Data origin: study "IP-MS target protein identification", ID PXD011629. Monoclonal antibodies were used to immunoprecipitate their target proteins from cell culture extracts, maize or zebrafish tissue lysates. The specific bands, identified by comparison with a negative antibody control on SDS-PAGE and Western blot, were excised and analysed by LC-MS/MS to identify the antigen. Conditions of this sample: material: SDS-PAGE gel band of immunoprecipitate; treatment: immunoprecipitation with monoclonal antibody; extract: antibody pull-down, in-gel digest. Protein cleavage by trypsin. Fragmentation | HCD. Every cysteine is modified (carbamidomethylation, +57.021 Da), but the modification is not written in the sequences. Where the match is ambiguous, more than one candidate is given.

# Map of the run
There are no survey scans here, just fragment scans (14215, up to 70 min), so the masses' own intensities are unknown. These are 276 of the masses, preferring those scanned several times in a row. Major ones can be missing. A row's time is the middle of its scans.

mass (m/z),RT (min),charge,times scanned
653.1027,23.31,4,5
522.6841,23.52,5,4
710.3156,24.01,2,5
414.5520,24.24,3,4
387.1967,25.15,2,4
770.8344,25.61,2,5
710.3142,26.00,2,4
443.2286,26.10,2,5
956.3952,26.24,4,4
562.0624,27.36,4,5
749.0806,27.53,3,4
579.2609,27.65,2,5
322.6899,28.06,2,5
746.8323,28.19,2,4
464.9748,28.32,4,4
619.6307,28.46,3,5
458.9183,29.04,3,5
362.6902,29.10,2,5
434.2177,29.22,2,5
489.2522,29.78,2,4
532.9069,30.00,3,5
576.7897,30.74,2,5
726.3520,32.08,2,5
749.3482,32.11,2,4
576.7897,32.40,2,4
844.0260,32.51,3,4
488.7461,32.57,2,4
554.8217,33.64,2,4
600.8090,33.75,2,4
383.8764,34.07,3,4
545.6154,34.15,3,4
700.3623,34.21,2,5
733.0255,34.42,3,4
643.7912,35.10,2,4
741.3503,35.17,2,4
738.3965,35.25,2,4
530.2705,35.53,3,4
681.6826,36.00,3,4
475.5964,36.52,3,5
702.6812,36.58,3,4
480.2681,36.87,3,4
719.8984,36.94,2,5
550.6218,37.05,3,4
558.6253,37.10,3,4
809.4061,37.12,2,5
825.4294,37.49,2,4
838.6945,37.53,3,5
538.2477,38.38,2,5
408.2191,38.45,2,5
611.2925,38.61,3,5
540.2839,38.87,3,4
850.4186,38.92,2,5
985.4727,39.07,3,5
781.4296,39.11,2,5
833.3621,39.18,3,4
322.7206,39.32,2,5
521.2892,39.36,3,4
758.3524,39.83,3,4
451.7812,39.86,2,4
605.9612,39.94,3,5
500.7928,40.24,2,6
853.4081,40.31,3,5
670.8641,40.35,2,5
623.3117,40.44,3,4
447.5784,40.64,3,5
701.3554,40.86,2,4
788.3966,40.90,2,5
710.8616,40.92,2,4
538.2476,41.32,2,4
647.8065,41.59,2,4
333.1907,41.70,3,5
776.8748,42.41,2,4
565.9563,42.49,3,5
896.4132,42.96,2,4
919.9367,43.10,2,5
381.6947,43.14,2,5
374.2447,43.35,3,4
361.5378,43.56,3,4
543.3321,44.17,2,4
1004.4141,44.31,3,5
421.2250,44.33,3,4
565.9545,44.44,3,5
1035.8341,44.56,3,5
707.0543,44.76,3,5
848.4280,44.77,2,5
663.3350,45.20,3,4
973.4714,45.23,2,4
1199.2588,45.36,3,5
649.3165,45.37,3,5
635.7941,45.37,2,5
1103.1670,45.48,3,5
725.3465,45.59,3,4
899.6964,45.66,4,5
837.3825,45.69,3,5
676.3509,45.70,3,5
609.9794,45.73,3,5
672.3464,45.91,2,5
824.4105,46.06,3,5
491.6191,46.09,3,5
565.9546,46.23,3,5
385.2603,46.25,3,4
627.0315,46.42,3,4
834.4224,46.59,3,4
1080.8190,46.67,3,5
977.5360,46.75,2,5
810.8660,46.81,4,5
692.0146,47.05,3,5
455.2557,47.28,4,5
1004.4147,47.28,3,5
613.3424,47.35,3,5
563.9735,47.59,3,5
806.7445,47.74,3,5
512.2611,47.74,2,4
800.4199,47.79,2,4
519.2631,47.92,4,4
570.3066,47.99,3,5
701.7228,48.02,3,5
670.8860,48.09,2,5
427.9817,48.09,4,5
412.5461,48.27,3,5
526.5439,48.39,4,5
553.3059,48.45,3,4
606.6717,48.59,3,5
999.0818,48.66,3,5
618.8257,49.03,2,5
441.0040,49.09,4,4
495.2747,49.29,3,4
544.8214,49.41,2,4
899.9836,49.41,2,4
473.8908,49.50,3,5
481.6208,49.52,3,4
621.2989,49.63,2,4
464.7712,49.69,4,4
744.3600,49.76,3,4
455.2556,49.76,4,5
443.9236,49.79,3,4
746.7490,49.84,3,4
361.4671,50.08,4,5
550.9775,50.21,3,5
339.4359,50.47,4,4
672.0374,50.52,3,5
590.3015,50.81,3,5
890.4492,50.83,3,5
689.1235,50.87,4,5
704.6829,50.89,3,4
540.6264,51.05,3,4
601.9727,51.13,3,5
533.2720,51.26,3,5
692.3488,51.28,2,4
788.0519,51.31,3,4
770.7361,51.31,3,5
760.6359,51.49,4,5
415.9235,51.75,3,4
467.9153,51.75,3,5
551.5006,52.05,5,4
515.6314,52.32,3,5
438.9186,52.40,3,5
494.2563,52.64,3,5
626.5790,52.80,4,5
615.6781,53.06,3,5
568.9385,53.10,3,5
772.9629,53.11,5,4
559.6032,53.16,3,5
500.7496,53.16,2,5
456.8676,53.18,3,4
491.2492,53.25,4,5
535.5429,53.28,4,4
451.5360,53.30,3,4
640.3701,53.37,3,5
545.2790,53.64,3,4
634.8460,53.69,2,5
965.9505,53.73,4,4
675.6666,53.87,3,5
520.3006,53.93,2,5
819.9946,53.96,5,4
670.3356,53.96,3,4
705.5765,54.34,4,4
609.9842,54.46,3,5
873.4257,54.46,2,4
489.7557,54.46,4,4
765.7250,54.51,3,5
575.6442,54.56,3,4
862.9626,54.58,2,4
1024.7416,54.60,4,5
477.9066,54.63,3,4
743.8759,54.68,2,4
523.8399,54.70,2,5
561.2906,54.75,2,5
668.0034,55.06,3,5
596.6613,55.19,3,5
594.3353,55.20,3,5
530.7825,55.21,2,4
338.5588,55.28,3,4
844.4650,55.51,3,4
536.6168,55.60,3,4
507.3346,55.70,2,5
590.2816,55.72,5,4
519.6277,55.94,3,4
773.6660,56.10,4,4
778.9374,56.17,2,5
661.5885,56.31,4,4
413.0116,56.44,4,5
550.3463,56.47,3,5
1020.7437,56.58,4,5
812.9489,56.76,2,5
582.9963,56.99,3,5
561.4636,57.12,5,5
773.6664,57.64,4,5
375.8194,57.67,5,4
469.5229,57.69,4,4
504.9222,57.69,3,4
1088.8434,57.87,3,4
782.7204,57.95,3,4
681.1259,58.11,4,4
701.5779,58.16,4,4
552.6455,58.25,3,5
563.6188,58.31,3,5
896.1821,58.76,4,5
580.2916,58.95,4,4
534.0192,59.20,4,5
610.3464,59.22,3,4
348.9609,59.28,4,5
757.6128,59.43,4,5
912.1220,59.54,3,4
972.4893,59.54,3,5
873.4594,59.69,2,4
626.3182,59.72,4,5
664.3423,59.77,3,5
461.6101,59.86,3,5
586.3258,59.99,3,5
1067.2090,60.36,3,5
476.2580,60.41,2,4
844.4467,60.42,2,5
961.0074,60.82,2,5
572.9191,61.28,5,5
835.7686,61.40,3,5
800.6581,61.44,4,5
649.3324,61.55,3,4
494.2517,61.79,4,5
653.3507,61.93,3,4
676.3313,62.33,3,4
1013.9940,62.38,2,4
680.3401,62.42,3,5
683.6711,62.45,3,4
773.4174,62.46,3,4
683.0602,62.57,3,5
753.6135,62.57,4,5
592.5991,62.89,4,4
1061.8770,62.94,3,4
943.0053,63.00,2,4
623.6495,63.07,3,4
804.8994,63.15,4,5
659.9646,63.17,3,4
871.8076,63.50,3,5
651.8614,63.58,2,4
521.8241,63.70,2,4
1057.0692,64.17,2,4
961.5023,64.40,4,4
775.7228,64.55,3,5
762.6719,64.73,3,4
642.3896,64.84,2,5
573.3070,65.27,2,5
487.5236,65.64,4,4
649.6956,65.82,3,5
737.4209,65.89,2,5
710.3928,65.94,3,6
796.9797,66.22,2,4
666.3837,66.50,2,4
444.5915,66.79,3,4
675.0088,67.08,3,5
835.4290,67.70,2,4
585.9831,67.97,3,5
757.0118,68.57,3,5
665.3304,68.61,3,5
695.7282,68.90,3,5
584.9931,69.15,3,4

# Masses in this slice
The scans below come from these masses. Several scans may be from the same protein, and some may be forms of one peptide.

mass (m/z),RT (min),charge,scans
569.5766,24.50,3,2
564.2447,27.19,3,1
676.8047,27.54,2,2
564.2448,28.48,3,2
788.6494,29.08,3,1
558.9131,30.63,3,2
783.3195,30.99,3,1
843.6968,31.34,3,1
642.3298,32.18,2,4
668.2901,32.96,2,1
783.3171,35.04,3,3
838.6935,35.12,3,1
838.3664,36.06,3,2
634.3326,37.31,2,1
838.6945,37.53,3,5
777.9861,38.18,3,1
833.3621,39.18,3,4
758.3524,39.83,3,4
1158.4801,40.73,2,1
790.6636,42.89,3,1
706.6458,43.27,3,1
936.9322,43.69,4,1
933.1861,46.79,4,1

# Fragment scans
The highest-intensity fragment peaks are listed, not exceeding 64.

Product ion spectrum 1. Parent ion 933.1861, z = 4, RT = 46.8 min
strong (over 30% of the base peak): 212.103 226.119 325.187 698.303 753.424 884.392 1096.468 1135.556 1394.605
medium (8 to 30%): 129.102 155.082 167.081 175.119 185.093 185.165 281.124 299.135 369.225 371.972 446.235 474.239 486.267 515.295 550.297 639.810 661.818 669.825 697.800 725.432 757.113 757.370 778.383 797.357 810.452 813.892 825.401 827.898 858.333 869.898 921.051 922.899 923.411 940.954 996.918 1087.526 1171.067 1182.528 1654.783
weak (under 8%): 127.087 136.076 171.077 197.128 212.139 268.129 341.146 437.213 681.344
Peptide matches: {"VRTEPGIGPEGNMSTGAPQPNLMPSNPDSGMYSPSR selected as M+1": "85%", "anything else": "15%"}
From: AT-rich interactive domain-containing protein 1A (ARID1A, O14497, Homo sapiens)
Fragment annotation:
ion	m/z
y13	1394.605
y10	1096.468
GAP internal	226.119
b7	753.424
y8	884.392
PNL internal	325.187
y13(2+) M+1	698.303
b17	1654.783
y13(2+)	697.800
y1	175.119
PSN internal	299.135
b17(2+)	827.898
PQPNL internal	550.297
b4	486.267
PSN-H2O internal	281.124
y7	797.357
y4	446.235
b8	810.452
b13(2+)	669.825
a7	725.432
imm. Y	136.076
GPEG internal	341.146
PQPN internal	437.213

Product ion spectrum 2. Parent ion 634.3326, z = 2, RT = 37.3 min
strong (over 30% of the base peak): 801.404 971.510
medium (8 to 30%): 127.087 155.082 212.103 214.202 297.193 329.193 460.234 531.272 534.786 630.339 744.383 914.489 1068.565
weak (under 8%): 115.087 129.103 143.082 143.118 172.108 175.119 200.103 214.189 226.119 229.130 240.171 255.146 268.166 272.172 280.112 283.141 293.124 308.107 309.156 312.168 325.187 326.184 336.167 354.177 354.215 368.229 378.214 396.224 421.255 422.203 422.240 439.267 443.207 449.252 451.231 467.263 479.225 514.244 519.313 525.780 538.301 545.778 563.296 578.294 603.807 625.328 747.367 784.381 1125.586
Peptide matches: {"AAGPGLGNVAMGPR": "99%"}
From: AT-rich interactive domain-containing protein 1A (ARID1A, O14497, Homo sapiens)
Fragment annotation:
ion	m/z
y8	801.404
y10	971.510
y5	531.272
y11(2+)	534.786
y9	914.489
GP internal	155.082
GPG internal	212.103
y7	744.383
y6	630.339
y3	329.193
GP-CO internal	127.087
y11	1068.565
y4	460.234
a3	172.108
y12	1125.586
a6	439.267
GPGL internal	325.187
PGL internal	268.166
y12(2+)	563.296
a2	115.087
b2	143.082
b5	354.177
y3-NH3	312.168
y2-NH3	255.146
y1	175.119
y8-NH3	784.381
b3	200.103
AGPG internal	283.141
b6-H2O	449.252
a5	326.184
b5-H2O	336.167
b6	467.263
y4-NH3	443.207
y2	272.172
AGP internal	226.119
p-H2O(2+)	625.328
PGLGNV internal	538.301
y5-NH3	514.244

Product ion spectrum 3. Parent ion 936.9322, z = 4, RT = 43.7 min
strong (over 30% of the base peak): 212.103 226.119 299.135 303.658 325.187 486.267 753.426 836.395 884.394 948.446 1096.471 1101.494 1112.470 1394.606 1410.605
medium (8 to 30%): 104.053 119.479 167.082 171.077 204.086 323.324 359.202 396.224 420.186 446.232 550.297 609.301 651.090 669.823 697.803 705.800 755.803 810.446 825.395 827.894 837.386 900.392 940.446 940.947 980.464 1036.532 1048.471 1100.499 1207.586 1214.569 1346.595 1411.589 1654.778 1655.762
Peptide matches: {"VRTEPGIGPEGNMSTGAPQPNLM[Oxidation]PSNPDSGMYSPSR": "65%", "VRTEPGIGPEGNMSTGAPQPNLMPSNPDSGM[Oxidation]YSPSR": "25%"}
From: AT-rich interactive domain-containing protein 1A (ARID1A, O14497, Homo sapiens)
Fragment annotation (best match):
ion	m/z
y13	1394.606
PQ internal	226.119
PN internal	212.103
PNL internal	325.187
b7	753.426
b4	486.267
y10	1096.471
y27-H2O(2+)	1410.605
y21-NH3(2+)	1101.494
PSN internal	299.135
y8	884.394
y26-NH3(2+)	1346.595
b10	1036.532
y13(2+)	697.803
b19(2+) M+1	940.947
b17(2+)	827.894
y5	609.301
b17	1654.778
y3	359.202
b19(2+)	940.446
b8	810.446
b12	1207.586
y4	446.232
PQPNL internal	550.297
b13(2+)	669.823
b20-NH3(2+)	980.464
imm. M	104.053

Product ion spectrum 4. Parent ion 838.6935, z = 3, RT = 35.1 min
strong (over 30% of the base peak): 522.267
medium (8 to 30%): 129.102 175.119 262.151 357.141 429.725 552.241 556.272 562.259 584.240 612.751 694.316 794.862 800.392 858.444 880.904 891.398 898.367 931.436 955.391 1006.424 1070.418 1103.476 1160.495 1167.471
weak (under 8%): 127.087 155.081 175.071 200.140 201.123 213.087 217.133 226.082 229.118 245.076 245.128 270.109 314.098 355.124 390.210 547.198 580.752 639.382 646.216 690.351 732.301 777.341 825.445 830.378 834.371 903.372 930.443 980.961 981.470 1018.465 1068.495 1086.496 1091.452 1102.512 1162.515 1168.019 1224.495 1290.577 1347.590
Peptide matches: {"KAPGSDPFMSSGQGPN[Deamidated]GGM[Oxidation]GDPYSR": "99%"}
From: AT-rich interactive domain-containing protein 1A (ARID1A, O14497, Homo sapiens)
Fragment annotation:
ion	m/z
y4	522.267
PGSD internal	357.141
y11(2+)	584.240
y12(2+)	612.751
y11	1167.471
y11-CH4SO	1103.476
b6	556.272
y10-CH4SO	1006.424
y6	694.316
y9	955.391
b8	800.392
y9-CH4SO	891.398
y10	1070.418
y11-CH4SO(2+)	552.241
y12-CH4SO	1160.495
b9	931.436
y8	898.367
y1	175.119
y2	262.151
y12	1224.495
b13	1290.577
b12	1162.515
b2	200.140
y8-CH4SO	834.371
PF internal	245.128
SS internal	175.071
PG internal	155.081
PG-CO internal	127.087
DP internal	213.087
b14	1347.590
y12-CH4SO(2+)	580.752
GPN[Deamidated] internal	270.109
b10	1018.465
PF-CO internal	217.133

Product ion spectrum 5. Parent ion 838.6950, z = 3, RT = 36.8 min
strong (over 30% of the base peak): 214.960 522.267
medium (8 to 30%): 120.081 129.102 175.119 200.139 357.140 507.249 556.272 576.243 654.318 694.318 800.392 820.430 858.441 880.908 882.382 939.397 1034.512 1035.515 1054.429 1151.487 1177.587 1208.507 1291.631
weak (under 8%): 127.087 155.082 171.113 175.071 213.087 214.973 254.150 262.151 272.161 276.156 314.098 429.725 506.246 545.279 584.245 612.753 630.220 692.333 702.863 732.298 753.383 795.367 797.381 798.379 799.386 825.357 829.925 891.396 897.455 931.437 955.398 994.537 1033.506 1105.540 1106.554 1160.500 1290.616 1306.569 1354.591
Same precursor as scan 4, but 2 min later. A modification may sit on another residue here, which would move the fragments between the two sites. Shared peaks include that scan's b2, b6, b8, y1, y2, y4 and y6.
Peptide matches: {"KAPGSDPFM[Oxidation]SSGQGPN[Deamidated]GGMGDPYSR": "98%"}
From: AT-rich interactive domain-containing protein 1A (ARID1A, O14497, Homo sapiens)
Fragment annotation:
ion	m/z
y4	522.267
PGSD internal	357.140
y11(2+)	576.243
y9	939.397
y6	694.318
b6	556.272
y10	1054.429
y1	175.119
imm. F	120.081
y12	1208.507
b8	800.392
y8	882.382
b2	200.139
y11	1151.487
y2	262.151
DP internal	213.087
PG-CO internal	127.087
PG internal	155.082
SS internal	175.071
y7	825.357
b13	1306.569
b12-H2O	1160.500
y15-NH3(2+)	732.298

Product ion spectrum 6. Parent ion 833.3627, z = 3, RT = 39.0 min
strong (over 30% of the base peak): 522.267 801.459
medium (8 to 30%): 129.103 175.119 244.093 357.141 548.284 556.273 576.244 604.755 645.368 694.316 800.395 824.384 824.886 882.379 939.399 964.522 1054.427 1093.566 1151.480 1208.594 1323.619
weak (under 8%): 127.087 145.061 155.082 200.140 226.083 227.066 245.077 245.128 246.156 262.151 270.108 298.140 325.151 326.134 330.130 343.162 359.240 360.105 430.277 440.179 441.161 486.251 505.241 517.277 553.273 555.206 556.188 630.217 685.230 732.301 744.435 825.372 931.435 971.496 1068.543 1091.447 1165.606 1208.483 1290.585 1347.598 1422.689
Peptide matches: {"KAPGSDPFMSSGQGPN[Deamidated]GGMGDPYSR": "40%", "anything else": "60%"}
From: AT-rich interactive domain-containing protein 1A (ARID1A, O14497, Homo sapiens), if the peptide is right
Fragment annotation:
ion	m/z
y4	522.267
y9	939.399
y11(2+)	576.244
PGSD internal	357.141
y10	1054.427
y11	1151.480
y6	694.316
y8	882.379
b6	556.273
y1	175.119
y12(2+)	604.755
b8	800.395
y15-NH3(2+)	732.301
y2	262.151
b9	931.435
b2	200.140
b13	1290.585
PG internal	155.082
GPN[Deamidated] internal	270.108
y2-NH3	245.128
PG-CO internal	127.087
y4-NH3	505.241
GS internal	145.061
b14	1347.598

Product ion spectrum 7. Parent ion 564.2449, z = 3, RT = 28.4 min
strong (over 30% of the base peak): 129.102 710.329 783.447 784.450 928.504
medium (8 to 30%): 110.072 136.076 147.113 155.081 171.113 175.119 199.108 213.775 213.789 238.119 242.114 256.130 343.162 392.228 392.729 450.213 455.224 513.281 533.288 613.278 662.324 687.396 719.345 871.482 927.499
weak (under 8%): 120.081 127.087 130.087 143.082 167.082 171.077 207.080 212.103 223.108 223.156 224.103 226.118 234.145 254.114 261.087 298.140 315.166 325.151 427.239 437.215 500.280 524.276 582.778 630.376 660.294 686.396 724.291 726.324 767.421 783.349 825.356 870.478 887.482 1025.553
Peptide matches: {"M[Oxidation]SYEPNKDPYGSMR": "90%"}
From: AT-rich interactive domain-containing protein 1A (ARID1A, O14497, Homo sapiens)
Fragment annotation:
ion	m/z
y6	710.329
imm. Y	136.076
y1	175.119
y4	450.213
y5	613.278
y7	825.356
y10(2+)	582.778
b2-CH4SO	171.077
a2	207.080
y5-H2O(2+)	298.140

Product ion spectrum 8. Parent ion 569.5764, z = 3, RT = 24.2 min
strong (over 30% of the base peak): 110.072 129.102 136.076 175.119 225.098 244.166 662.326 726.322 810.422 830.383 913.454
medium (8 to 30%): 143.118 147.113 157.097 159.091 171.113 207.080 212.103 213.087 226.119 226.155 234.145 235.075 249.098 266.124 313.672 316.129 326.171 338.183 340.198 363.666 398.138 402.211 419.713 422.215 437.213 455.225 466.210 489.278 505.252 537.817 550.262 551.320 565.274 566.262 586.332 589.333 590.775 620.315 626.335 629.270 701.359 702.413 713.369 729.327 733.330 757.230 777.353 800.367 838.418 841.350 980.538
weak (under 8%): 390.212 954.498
Against scan 7, the neutral mass is about 15.99 Da heavier. Shared peaks include that scan's y1. Shifted by that mass, divided by the ion's charge: scan 7's y4 to 466.210, y5 to 629.270, y6 to 726.322, y7 to 841.350, y10(2+) to 590.775.
Peptide matches: {"M[Oxidation]SYEPNKDPYGSM[Oxidation]R": "99%"}
From: AT-rich interactive domain-containing protein 1A (ARID1A, O14497, Homo sapiens)
Fragment annotation:
ion	m/z
y6-CH4SO	662.326
y6	726.322
imm. Y	136.076
y1	175.119
PNKD internal	455.225
y4	466.210
y4-CH4SO	402.211
PNK internal	340.198
y10(2+)	590.775
a2	207.080
y6(2+)	363.666
y7	841.350
b3	398.138
b2	235.075
y7-CH4SO	777.353
y5-CH4SO	565.274
y5	629.270
Further peaks fit a co-eluting peptide: INHESQWPSHVSQR (3+), giving y3 390.212, y4 489.278, y5 626.335, y6 713.369, y7 810.422

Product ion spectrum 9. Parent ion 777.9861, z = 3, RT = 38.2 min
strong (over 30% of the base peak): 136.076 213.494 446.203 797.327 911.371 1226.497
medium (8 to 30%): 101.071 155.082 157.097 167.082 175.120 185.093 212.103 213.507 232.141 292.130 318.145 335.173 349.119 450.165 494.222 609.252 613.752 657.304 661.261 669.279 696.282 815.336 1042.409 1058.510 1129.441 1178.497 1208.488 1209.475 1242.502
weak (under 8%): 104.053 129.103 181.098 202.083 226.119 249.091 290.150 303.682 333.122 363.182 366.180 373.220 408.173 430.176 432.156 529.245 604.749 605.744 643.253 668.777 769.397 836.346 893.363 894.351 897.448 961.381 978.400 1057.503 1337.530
Peptide matches: {"NSM[Oxidation]TPNPGYQPSMNTSDMMGR": "99%"}
From: AT-rich interactive domain-containing protein 1A (ARID1A, O14497, Homo sapiens)
Fragment annotation:
ion	m/z
y11	1226.497
imm. Y	136.076
y8	911.371
y7	797.327
PGYQ internal	446.203
y9	1042.409
y4	494.222
b4	450.165
b6	661.261
y6	696.282
y10	1129.441
PN internal	212.103
b8	815.336
y11(2+)	613.752
PGY internal	318.145
PG internal	155.082
y11-H2O	1208.488
YQ internal	292.130
y11-NH3	1209.475
b3	349.119
y1	175.120
PS internal	185.093
y12-H2O(2+) M+1	669.279
imm. Q	101.071
PS-H2O internal	167.082
PNPGYQ internal	657.304
PS-CO internal	157.097
y5	609.252
y2	232.141
b9	978.400
y8-NH3	894.351
b6-H2O	643.253
imm. M	104.053
y12-H2O(2+)	668.777
b9-NH3	961.381
PNPG internal	366.180
b2	202.083
y16(2+)	893.363
y3	363.182
M[Oxidation]T internal	249.091
y12-NH3	1337.530
QP internal	226.119
y15(2+)	836.346
y11-H2O(2+)	604.749
SMN internal	333.122
PSMN internal	430.176
b4-H2O	432.156
PNPGY internal	529.245

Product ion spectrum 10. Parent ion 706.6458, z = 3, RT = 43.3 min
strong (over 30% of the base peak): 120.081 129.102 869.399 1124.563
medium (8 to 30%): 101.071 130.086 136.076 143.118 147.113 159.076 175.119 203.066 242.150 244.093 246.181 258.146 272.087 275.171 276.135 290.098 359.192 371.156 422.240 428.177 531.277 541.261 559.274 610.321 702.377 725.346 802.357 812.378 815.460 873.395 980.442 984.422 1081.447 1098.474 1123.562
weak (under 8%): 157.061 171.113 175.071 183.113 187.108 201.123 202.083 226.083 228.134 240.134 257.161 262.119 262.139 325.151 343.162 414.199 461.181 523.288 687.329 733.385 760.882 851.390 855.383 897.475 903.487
Peptide matches: {"SN[Deamidated]SVGIQDAFNDGSDSTFQK": "95%"}
From: AT-rich interactive domain-containing protein 1A (ARID1A, O14497, Homo sapiens)
Fragment annotation:
ion	m/z
imm. F	120.081
y1-H2O	129.102
y8	869.399
y6	725.346
y9	984.422
y7	812.378
imm. Q	101.071
y3	422.240
y2-NH3	258.146
QD internal	244.093
y5	610.321
b5-H2O	428.177
y10	1098.474
y2	275.171
y1	147.113
b3-H2O	272.087
b2	203.066
b8	802.357
GI-CO internal	143.118
y10-NH3	1081.447
y1-NH3	130.086
b3	290.098
b9	873.395
b4-H2O	371.156
b6	559.274
IQ internal	242.150
a6	531.277
FQ internal	276.135
b6-H2O	541.261
GIQD internal	414.199
FN internal	262.119
y2-H2O	257.161
GI internal	171.113
y8-H2O	851.390
y4	523.288
b9-H2O	855.383
b7	687.329
SV internal	187.108
a2	175.071

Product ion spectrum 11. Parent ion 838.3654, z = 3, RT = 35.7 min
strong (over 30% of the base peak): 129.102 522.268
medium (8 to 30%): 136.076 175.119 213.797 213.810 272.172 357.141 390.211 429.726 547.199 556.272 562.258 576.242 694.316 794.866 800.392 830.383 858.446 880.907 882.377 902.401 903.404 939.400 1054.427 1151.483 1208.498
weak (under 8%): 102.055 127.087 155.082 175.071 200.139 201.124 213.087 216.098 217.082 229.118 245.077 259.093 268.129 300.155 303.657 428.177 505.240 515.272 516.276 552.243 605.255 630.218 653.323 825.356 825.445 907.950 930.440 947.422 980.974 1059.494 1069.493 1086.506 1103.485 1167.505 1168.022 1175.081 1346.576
Against scan 4, the neutral mass is about 0.98 Da lighter. Recurring here: that scan's b2, b6, b8, y1, y4 and y6.
Peptide matches: {"KAPGSDPFM[Oxidation]SSGQGPNGGMGDPYSR": "90%"}
From: AT-rich interactive domain-containing protein 1A (ARID1A, O14497, Homo sapiens)
Fragment annotation:
ion	m/z
y4	522.268
y9	939.400
PGSD internal	357.141
y8	882.377
y6	694.316
b6	556.272
y1	175.119
imm. Y	136.076
b8	800.392
b11-H2O	1103.485
b2	200.139
b9	947.422
b11-H2O(2+)	552.243
y7	825.356
y4-NH3	505.240
b14-NH3	1346.576
b7	653.323

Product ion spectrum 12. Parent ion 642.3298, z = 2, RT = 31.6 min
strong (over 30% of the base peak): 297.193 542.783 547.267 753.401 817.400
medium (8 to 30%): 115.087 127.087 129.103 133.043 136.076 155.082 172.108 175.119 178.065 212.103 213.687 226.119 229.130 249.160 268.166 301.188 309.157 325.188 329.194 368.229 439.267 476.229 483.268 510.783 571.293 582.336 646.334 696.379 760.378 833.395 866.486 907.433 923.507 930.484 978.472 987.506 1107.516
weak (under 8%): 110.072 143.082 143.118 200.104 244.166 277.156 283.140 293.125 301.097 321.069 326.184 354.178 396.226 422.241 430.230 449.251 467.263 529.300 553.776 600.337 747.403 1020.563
Relative to scan 2, the neutral mass is about 15.99 Da heavier. Shared peaks include that scan's b2, b3, b5, b6, y1 and y3. Shifted by that mass: that scan's y4 to 476.229, y5 to 547.267, y6 to 646.334, y7 to 760.378, y8 to 817.400.
Peptide matches: {"AAGPGLGNVAM[Oxidation]GPR": "99%"}
From: AT-rich interactive domain-containing protein 1A (ARID1A, O14497, Homo sapiens)
Fragment annotation:
ion	m/z
y8	817.400
y8-CH4SO	753.401
y11(2+)	542.783
y5	547.267
GPG internal	212.103
y10	987.506
y10-CH4SO	923.507
y7	760.378
y11-CH4SO(2+)	510.783
y7-CH4SO	696.379
y9-CH4SO	866.486
y5-CH4SO	483.268
a3	172.108
y6	646.334
y3	329.194
y9	930.484
GPGL internal	325.188
PGL internal	268.166
a6	439.267
y6-CH4SO	582.336
a2	115.087
y12(2+)	571.293
AGP internal	226.119
y1	175.119
y4	476.229
b6	467.263
b2	143.082
b5	354.178
AGPG internal	283.140
y11-CH4SO	1020.563
b6-H2O	449.251
b3	200.104
a5	326.184

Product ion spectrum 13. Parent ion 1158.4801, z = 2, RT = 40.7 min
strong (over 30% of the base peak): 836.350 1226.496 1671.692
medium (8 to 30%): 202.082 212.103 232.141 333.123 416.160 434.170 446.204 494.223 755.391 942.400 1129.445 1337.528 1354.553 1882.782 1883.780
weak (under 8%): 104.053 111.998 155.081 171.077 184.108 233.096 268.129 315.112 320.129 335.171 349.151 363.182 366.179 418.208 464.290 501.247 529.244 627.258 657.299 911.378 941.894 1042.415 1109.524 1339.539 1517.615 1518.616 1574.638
Relative to scan 9, the neutral mass is about 15.99 Da lighter. The peaks in common include that scan's y2, y3, y4, y8, y9, y10, y11 and y15(2+). Moved by the same mass: that scan's b3 to 333.123, b4 to 434.170.
Peptide matches: {"NSMTPNPGYQPSMNTSDMMGR": "99%"}
From: AT-rich interactive domain-containing protein 1A (ARID1A, O14497, Homo sapiens)
Fragment annotation:
ion	m/z
y11	1226.496
y15(2+)	836.350
y15	1671.692
b3	333.123
y4	494.223
PGYQ internal	446.204
b4	434.170
y12	1354.553
PN internal	212.103
y17 M+1	1883.780
y12-NH3	1337.528
y17	1882.782
y17(2+) M+1	942.400
b2	202.082
b4-H2O	416.160
y10	1129.445
y2	232.141
y8	911.378
MT internal	233.096
GYQ internal	349.151
PG internal	155.081
y13 M+1	1518.616
y13	1517.615
imm. M	104.053
y17(2+)	941.894
PNPGYQ internal	657.299
PNPGY internal	529.244
SMT internal	320.129
y3	363.182
b3-H2O	315.112
PNPG internal	366.179
y9	1042.415
y14	1574.638
b6-H2O	627.258
PN-CO internal	184.108

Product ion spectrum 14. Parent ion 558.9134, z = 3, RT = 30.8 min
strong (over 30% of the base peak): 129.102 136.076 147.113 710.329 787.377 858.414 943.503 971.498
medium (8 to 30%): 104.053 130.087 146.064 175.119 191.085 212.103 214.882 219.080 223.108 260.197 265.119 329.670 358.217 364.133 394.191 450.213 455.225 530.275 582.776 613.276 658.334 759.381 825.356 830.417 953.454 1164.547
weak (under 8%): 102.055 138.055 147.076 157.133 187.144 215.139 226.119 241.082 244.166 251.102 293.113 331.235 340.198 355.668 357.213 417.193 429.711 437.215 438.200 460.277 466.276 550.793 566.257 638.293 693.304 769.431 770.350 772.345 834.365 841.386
Relative to scan 7, the neutral mass is about 15.99 Da lighter. Recurring here: that scan's y1, y4, y5, y6, y7 and y10(2+).
Peptide matches: {"MSYEPNKDPYGSMR": "99%"}
From: AT-rich interactive domain-containing protein 1A (ARID1A, O14497, Homo sapiens)
Fragment annotation:
ion	m/z
y6	710.329
imm. Y	136.076
y4	450.213
y10(2+)	582.776
y7	825.356
PNKD internal	455.225
a2	191.085
y5	613.276
y10	1164.547
imm. M	104.053
b3-H2O	364.133
b2	219.080
y1	175.119
y8	953.454
y13(2+)	772.345
PNK internal	340.198
y11-H2O(2+)	638.293
imm. E	102.055
y6(2+)	355.668
y6-NH3	693.304

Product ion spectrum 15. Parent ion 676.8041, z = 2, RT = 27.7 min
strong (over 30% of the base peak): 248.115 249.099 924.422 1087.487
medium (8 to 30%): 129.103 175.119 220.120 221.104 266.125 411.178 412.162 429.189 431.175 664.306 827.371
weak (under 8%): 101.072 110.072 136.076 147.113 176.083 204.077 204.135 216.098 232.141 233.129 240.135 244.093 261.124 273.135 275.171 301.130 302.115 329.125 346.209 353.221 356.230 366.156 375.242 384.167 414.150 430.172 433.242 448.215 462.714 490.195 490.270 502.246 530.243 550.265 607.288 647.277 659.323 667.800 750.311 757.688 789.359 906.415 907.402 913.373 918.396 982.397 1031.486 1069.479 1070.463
Peptide matches: {"QHYPYGGPYDR": "99%"}
From: AT-rich interactive domain-containing protein 1A (ARID1A, O14497, Homo sapiens)
Fragment annotation:
ion	m/z
y8	924.422
b2-NH3	249.099
y9	1087.487
b2-H2O	248.115
y1	175.119
b2	266.125
b3	429.189
b3-H2O	411.178
y6	664.306
b3-NH3	412.162
y7	827.371
imm. H	110.072
p-H2O(2+)	667.800
imm. Y	136.076
HY internal	301.130
y8-NH3	907.402
y8(2+)	462.714
YP-CO internal	233.129
y5	607.288
y9-NH3	1070.463
HY-CO internal	273.135
y4	550.265
y8-H2O	906.415
a1	101.072
y9-H2O	1069.479
YP internal	261.124
y6-NH3	647.277

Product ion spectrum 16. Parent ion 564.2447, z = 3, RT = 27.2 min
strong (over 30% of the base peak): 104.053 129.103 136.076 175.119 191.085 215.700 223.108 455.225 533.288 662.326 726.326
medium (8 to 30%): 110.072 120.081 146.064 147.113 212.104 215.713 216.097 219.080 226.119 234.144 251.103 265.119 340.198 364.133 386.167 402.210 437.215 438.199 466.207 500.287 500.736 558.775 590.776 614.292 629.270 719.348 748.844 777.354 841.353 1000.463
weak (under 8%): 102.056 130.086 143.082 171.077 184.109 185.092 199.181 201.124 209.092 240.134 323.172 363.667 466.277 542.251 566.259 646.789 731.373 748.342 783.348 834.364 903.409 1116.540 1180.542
Compared with scan 8, this peptide measures about 16.00 Da lighter. Recurring here: scan 8's y1, y4, y5, y6, y6(2+), y7 and y10(2+). Shifted by that mass: that scan's b2 to 219.080.
Peptide matches: {"MSYEPNKDPYGSM[Oxidation]R": "99%"}
From: AT-rich interactive domain-containing protein 1A (ARID1A, O14497, Homo sapiens)
Fragment annotation:
ion	m/z
y6-CH4SO	662.326
imm. Y	136.076
y6	726.326
PNKD internal	455.225
y1	175.119
a2	191.085
imm. M	104.053
y4-CH4SO	402.210
y4	466.207
y10(2+)	590.776
y7	841.353
y7-CH4SO	777.354
b2	219.080
y10-CH4SO(2+)	558.775
b3-H2O	364.133
PNK internal	340.198
y5	629.270
y6(2+)	363.667
y10-CH4SO	1116.540
y9(2+)	542.251
y10	1180.542
y11-NH3(2+)	646.789
imm. E	102.056

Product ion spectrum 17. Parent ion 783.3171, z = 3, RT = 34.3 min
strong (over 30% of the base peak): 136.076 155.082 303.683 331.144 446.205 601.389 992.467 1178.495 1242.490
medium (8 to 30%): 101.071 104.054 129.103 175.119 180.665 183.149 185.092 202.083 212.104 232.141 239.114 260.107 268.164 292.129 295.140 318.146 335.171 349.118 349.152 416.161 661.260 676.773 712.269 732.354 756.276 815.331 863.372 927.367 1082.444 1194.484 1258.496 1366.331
Compared with scan 9, this peptide measures about 15.99 Da heavier. Recurring here: scan 9's b2, b3, b6, b8, y1 and y2. Moved by the same mass: that scan's y6 to 712.269, y8 to 927.367, y11 to 1242.490.
Peptide matches: {"NSM[Oxidation]TPNPGYQPSMNTSDM[Oxidation]MGR": "55%", "NSM[Oxidation]TPNPGYQPSMNTSDMM[Oxidation]GR": "30%"}
From: AT-rich interactive domain-containing protein 1A (ARID1A, O14497, Homo sapiens)
Fragment annotation (best match):
ion	m/z
imm. Y	136.076
y11-CH4SO	1178.495
PGYQ internal	446.205
y11	1242.490
y8	927.367
imm. M	104.054
b8	815.331
PGY internal	318.146
y1	175.119
y8-CH4SO	863.372
b2	202.083
y12-H2O(2+)	676.773
b6	661.260
y6	712.269
y2	232.141
b3	349.118
GYQ internal	349.152
imm. Q	101.071

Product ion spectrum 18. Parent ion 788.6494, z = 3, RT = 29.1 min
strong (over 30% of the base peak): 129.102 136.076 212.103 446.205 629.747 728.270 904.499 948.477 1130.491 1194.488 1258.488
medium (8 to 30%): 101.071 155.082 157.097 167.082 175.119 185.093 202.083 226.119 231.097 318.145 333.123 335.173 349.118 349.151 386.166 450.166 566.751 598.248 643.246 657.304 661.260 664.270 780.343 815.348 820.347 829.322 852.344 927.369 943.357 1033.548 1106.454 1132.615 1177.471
Compared with scan 9, the neutral mass is about 31.99 Da heavier. Shared peaks include that scan's b2, b3, b4, b6 and y1. Shifted by that mass, divided by the ion's charge: that scan's y6 to 728.270, y7 to 829.322, y8 to 943.357, y11 to 1258.488, y11(2+) to 629.747.
Peptide matches: {"NSM[Oxidation]TPNPGYQPSMNTSDM[Dioxidation]MGR": "55%", "NSM[Oxidation]TPNPGYQPSMNTSDMM[Dioxidation]GR": "30%"}
From: AT-rich interactive domain-containing protein 1A (ARID1A, O14497, Homo sapiens)
Fragment annotation (best match):
ion	m/z
imm. Y	136.076
PGYQ internal	446.205
y11	1258.488
y6	728.270
y11(2+)	629.747
b3	349.118
GYQ internal	349.151
b4	450.166
y1	175.119
b2	202.083
b6	661.260
y7	829.322
b10	1106.454
imm. Q	101.071
y8	943.357
y15(2+)	852.344
b6-H2O	643.246
PNPGYQ internal	657.304
PGY internal	318.145
b4-CH4SO	386.166
SMN internal	333.123

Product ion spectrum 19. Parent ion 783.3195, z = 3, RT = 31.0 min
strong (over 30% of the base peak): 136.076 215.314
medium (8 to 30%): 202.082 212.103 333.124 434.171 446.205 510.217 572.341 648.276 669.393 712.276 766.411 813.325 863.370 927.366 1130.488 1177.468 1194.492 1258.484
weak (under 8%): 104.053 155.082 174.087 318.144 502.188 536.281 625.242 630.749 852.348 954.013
Relative to scan 9, the neutral mass is about 16.00 Da heavier. Recurring here: that scan's b2. Moved by the same mass: scan 9's y4 to 510.217, y5 to 625.242, y6 to 712.276, y7 to 813.325, y8 to 927.366.
Peptide matches: {"NSMTPNPGYQPSM[Oxidation]NTSDMM[Oxidation]GR": "55%", "NSMTPNPGYQPSM[Oxidation]NTSDM[Oxidation]MGR": "40%"}
From: AT-rich interactive domain-containing protein 1A (ARID1A, O14497, Homo sapiens)
Fragment annotation (best match):
ion	m/z
imm. Y	136.076
y11-CH4SO	1194.492
y6	712.276
b3	333.124
y8	927.366
y6-CH4SO	648.276
y7	813.325
b2	202.082
b4	434.171
y8-CH4SO	863.370
y11	1258.484
y4	510.217
PGYQ internal	446.205
y15(2+)	852.348
PGY internal	318.144
y5	625.242
a2	174.087
imm. M	104.053

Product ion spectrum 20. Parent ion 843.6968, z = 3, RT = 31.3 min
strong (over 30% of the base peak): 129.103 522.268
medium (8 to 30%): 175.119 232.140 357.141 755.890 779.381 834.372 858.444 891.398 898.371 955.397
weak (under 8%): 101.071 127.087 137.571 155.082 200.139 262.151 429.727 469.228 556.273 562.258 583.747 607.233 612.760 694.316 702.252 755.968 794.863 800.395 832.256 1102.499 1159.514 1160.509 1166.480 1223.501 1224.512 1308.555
Compared with scan 11, the neutral mass is about 15.99 Da heavier. The peaks in common include scan 11's b2, b6, b8, y1, y4 and y6. Moved by the same mass: scan 11's y8 to 898.371, y9 to 955.397.
Peptide matches: {"KAPGSDPFM[Oxidation]SSGQGPNGGM[Oxidation]GDPYSR": "90%"}
From: AT-rich interactive domain-containing protein 1A (ARID1A, O14497, Homo sapiens)
Fragment annotation:
ion	m/z
y4	522.268
PGSD internal	357.141
y1	175.119
y9-CH4SO	891.398
y9	955.397
y8	898.371
y8-CH4SO	834.372
y6	694.316
b6	556.273
y12 M+1	1224.512
y11	1166.480
y12	1223.501
y11(2+)	583.747
imm. Q	101.071
b12-H2O	1160.509
y12-CH4SO	1159.514
PG-CO internal	127.087
b8	800.395
b2	200.139
y11-CH4SO	1102.499
y2	262.151
PG internal	155.082

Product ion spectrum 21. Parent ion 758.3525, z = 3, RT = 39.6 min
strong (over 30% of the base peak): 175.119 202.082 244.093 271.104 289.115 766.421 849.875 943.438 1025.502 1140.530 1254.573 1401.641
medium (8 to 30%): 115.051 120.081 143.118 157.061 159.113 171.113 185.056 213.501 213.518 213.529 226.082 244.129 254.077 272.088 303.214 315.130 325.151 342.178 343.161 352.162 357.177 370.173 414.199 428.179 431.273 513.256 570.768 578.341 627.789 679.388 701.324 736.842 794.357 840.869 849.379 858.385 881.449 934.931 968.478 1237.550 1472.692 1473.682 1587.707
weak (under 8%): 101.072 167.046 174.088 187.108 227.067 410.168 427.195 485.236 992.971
Peptide matches: {"SNSVGIQDAFNDGSDSTFQKR": "99%"}
From: AT-rich interactive domain-containing protein 1A (ARID1A, O14497, Homo sapiens)
Fragment annotation:
ion	m/z
b3-H2O	271.104
b2	202.082
y9	1025.502
y6	766.421
y11	1254.573
b3	289.115
y15-NH3(2+)	849.875
y17(2+)	943.438
y10	1140.530
y1	175.119
QD internal	244.093
y12	1401.641
imm. F	120.081
y7	881.449
y13(2+)	736.842
y14(2+)	794.357
b4-H2O	370.173
SV-CO internal	159.113
y15-H2O(2+)	849.379
QDA internal	315.130
y15(2+)	858.385
GI-CO internal	143.118
b2-NH3	185.056
y12(2+)	701.324
y14	1587.707
y8	968.478
y9(2+)	513.256
y11-NH3	1237.550
y4	578.341
b3-NH3	272.088
y5	679.388
y2	303.214
SVG internal	244.129
y11(2+)	627.789
y10(2+)	570.768
y3	431.273
GI internal	171.113
IQD internal	357.177
y17-NH3(2+)	934.931
GIQD internal	414.199
b5-NH3	428.179
b5-H2O	427.195
a2	174.088
imm. Q	101.072
y18(2+)	992.971
SV internal	187.108

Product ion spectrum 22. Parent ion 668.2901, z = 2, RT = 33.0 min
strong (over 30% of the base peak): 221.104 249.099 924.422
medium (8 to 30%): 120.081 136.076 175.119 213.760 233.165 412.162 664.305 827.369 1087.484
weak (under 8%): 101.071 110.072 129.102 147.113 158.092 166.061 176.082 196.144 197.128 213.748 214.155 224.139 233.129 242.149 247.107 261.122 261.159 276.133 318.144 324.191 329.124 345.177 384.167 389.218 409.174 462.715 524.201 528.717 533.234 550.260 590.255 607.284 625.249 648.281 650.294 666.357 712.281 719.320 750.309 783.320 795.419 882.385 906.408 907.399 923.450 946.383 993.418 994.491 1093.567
Against scan 15, this peptide measures about 17.03 Da lighter. Shared peaks include that scan's y1, y4, y5, y6, y7, y8, y8(2+) and y9. Moved by the same mass: scan 15's b2 to 249.099, b3 to 412.162.
Peptide matches: {"[Gln->pyro-Glu]-QHYPYGGPYDR": "99%"}
From: AT-rich interactive domain-containing protein 1A (ARID1A, O14497, Homo sapiens)
Fragment annotation:
ion	m/z
b2	249.099
y8	924.422
a2	221.104
b3	412.162
y1	175.119
y6	664.305
y7	827.369
y9	1087.484
imm. Y	136.076
a3	384.167
YP-CO internal	233.129
y5	607.284
imm. H	110.072
y8(2+)	462.715
y8-NH3	907.399
y4	550.260
YP internal	261.122
y8-H2O	906.408
imm. Q	101.071
y4-NH3	533.234
y1-NH3	158.092
y5-NH3	590.255
PYG internal	318.144

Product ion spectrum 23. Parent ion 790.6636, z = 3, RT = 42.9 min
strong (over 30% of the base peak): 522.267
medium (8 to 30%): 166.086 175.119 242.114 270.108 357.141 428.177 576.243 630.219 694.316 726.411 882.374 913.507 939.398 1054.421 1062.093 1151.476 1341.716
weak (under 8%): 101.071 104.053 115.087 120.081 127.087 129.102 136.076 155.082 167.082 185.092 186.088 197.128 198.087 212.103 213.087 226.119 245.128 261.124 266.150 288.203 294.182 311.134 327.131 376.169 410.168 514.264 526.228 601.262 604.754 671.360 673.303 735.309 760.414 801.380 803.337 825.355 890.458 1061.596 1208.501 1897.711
Relative to scan 4, the neutral mass is about 144.09 Da lighter. Shared peaks include scan 4's y1, y4 and y6.
Peptide matches: {"APGSDPFMSSGQGPN[Deamidated]GGMGDPYSR": "99%"}
From: AT-rich interactive domain-containing protein 1A (ARID1A, O14497, Homo sapiens)
Fragment annotation:
ion	m/z
y4	522.267
y11(2+)	576.243
y6	694.316
y8	882.374
y10	1054.421
y1	175.119
y9	939.398
PGSD internal	357.141
y11	1151.476
PGS internal	242.114
GPN[Deamidated] internal	270.108
b5	428.177
y12(2+)	604.754
imm. F	120.081
PF internal	245.128
PFM internal	376.169
PG-CO internal	127.087
imm. Y	136.076
b8	803.337
y7	825.355
y12	1208.501
imm. M	104.053
DP internal	213.087
PG internal	155.082
GQ internal	186.088
PGSDPF internal	601.262
DP-CO internal	185.092
b3	226.119
PY internal	261.124
GPN[Deamidated]G internal	327.131
b5-H2O	410.168
imm. Q	101.071

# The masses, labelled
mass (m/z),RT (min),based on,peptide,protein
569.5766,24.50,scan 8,M[Oxidation]SYEPNKDPYGSM[Oxidation]R,ARID1A
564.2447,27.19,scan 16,MSYEPNKDPYGSM[Oxidation]R,ARID1A
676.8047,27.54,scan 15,QHYPYGGPYDR,ARID1A
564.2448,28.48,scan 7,M[Oxidation]SYEPNKDPYGSMR,ARID1A
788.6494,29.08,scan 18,NSM[Oxidation]TPNPGYQPSMNTSDM[Dioxidation]MGR (site uncertain),ARID1A
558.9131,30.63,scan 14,MSYEPNKDPYGSMR,ARID1A
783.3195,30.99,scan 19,NSMTPNPGYQPSM[Oxidation]NTSDMM[Oxidation]GR (site uncertain),ARID1A
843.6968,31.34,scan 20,KAPGSDPFM[Oxidation]SSGQGPNGGM[Oxidation]GDPYSR,ARID1A
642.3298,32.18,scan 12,AAGPGLGNVAM[Oxidation]GPR,ARID1A
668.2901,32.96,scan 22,[Gln->pyro-Glu]-QHYPYGGPYDR,ARID1A
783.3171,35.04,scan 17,NSM[Oxidation]TPNPGYQPSMNTSDM[Oxidation]MGR (site uncertain),ARID1A
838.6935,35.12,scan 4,KAPGSDPFMSSGQGPN[Deamidated]GGM[Oxidation]GDPYSR,ARID1A
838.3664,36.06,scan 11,KAPGSDPFM[Oxidation]SSGQGPNGGMGDPYSR,ARID1A
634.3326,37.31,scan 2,AAGPGLGNVAMGPR,ARID1A
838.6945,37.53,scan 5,KAPGSDPFM[Oxidation]SSGQGPN[Deamidated]GGMGDPYSR,ARID1A
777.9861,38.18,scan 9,NSM[Oxidation]TPNPGYQPSMNTSDMMGR,ARID1A
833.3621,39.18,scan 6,KAPGSDPFMSSGQGPN[Deamidated]GGMGDPYSR (only a guess),"ARID1A, if the peptide is right"
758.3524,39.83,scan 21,SNSVGIQDAFNDGSDSTFQKR,ARID1A
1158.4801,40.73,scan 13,NSMTPNPGYQPSMNTSDMMGR,ARID1A
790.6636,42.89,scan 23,APGSDPFMSSGQGPN[Deamidated]GGMGDPYSR,ARID1A
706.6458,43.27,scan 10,SN[Deamidated]SVGIQDAFNDGSDSTFQK,ARID1A
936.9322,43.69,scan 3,VRTEPGIGPEGNMSTGAPQPNLM[Oxidation]PSNPDSGMYSPSR (site uncertain),ARID1A
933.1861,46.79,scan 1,VRTEPGIGPEGNMSTGAPQPNLMPSNPDSGMYSPSR selected as M+1,ARID1A

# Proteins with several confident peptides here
- Scans 1, 2, 3, 4, 5, 7, 8, 9, 10, 11, 12, 13, 14, 15, 16, 17, 18, 19, 20, 21, 22 and 23: 9 peptides of AT-rich interactive domain-containing protein 1A (ARID1A, O14497, Homo sapiens). These scans cover residues 1182-1323 of its 2285 residues. Scan 6 may belong here too.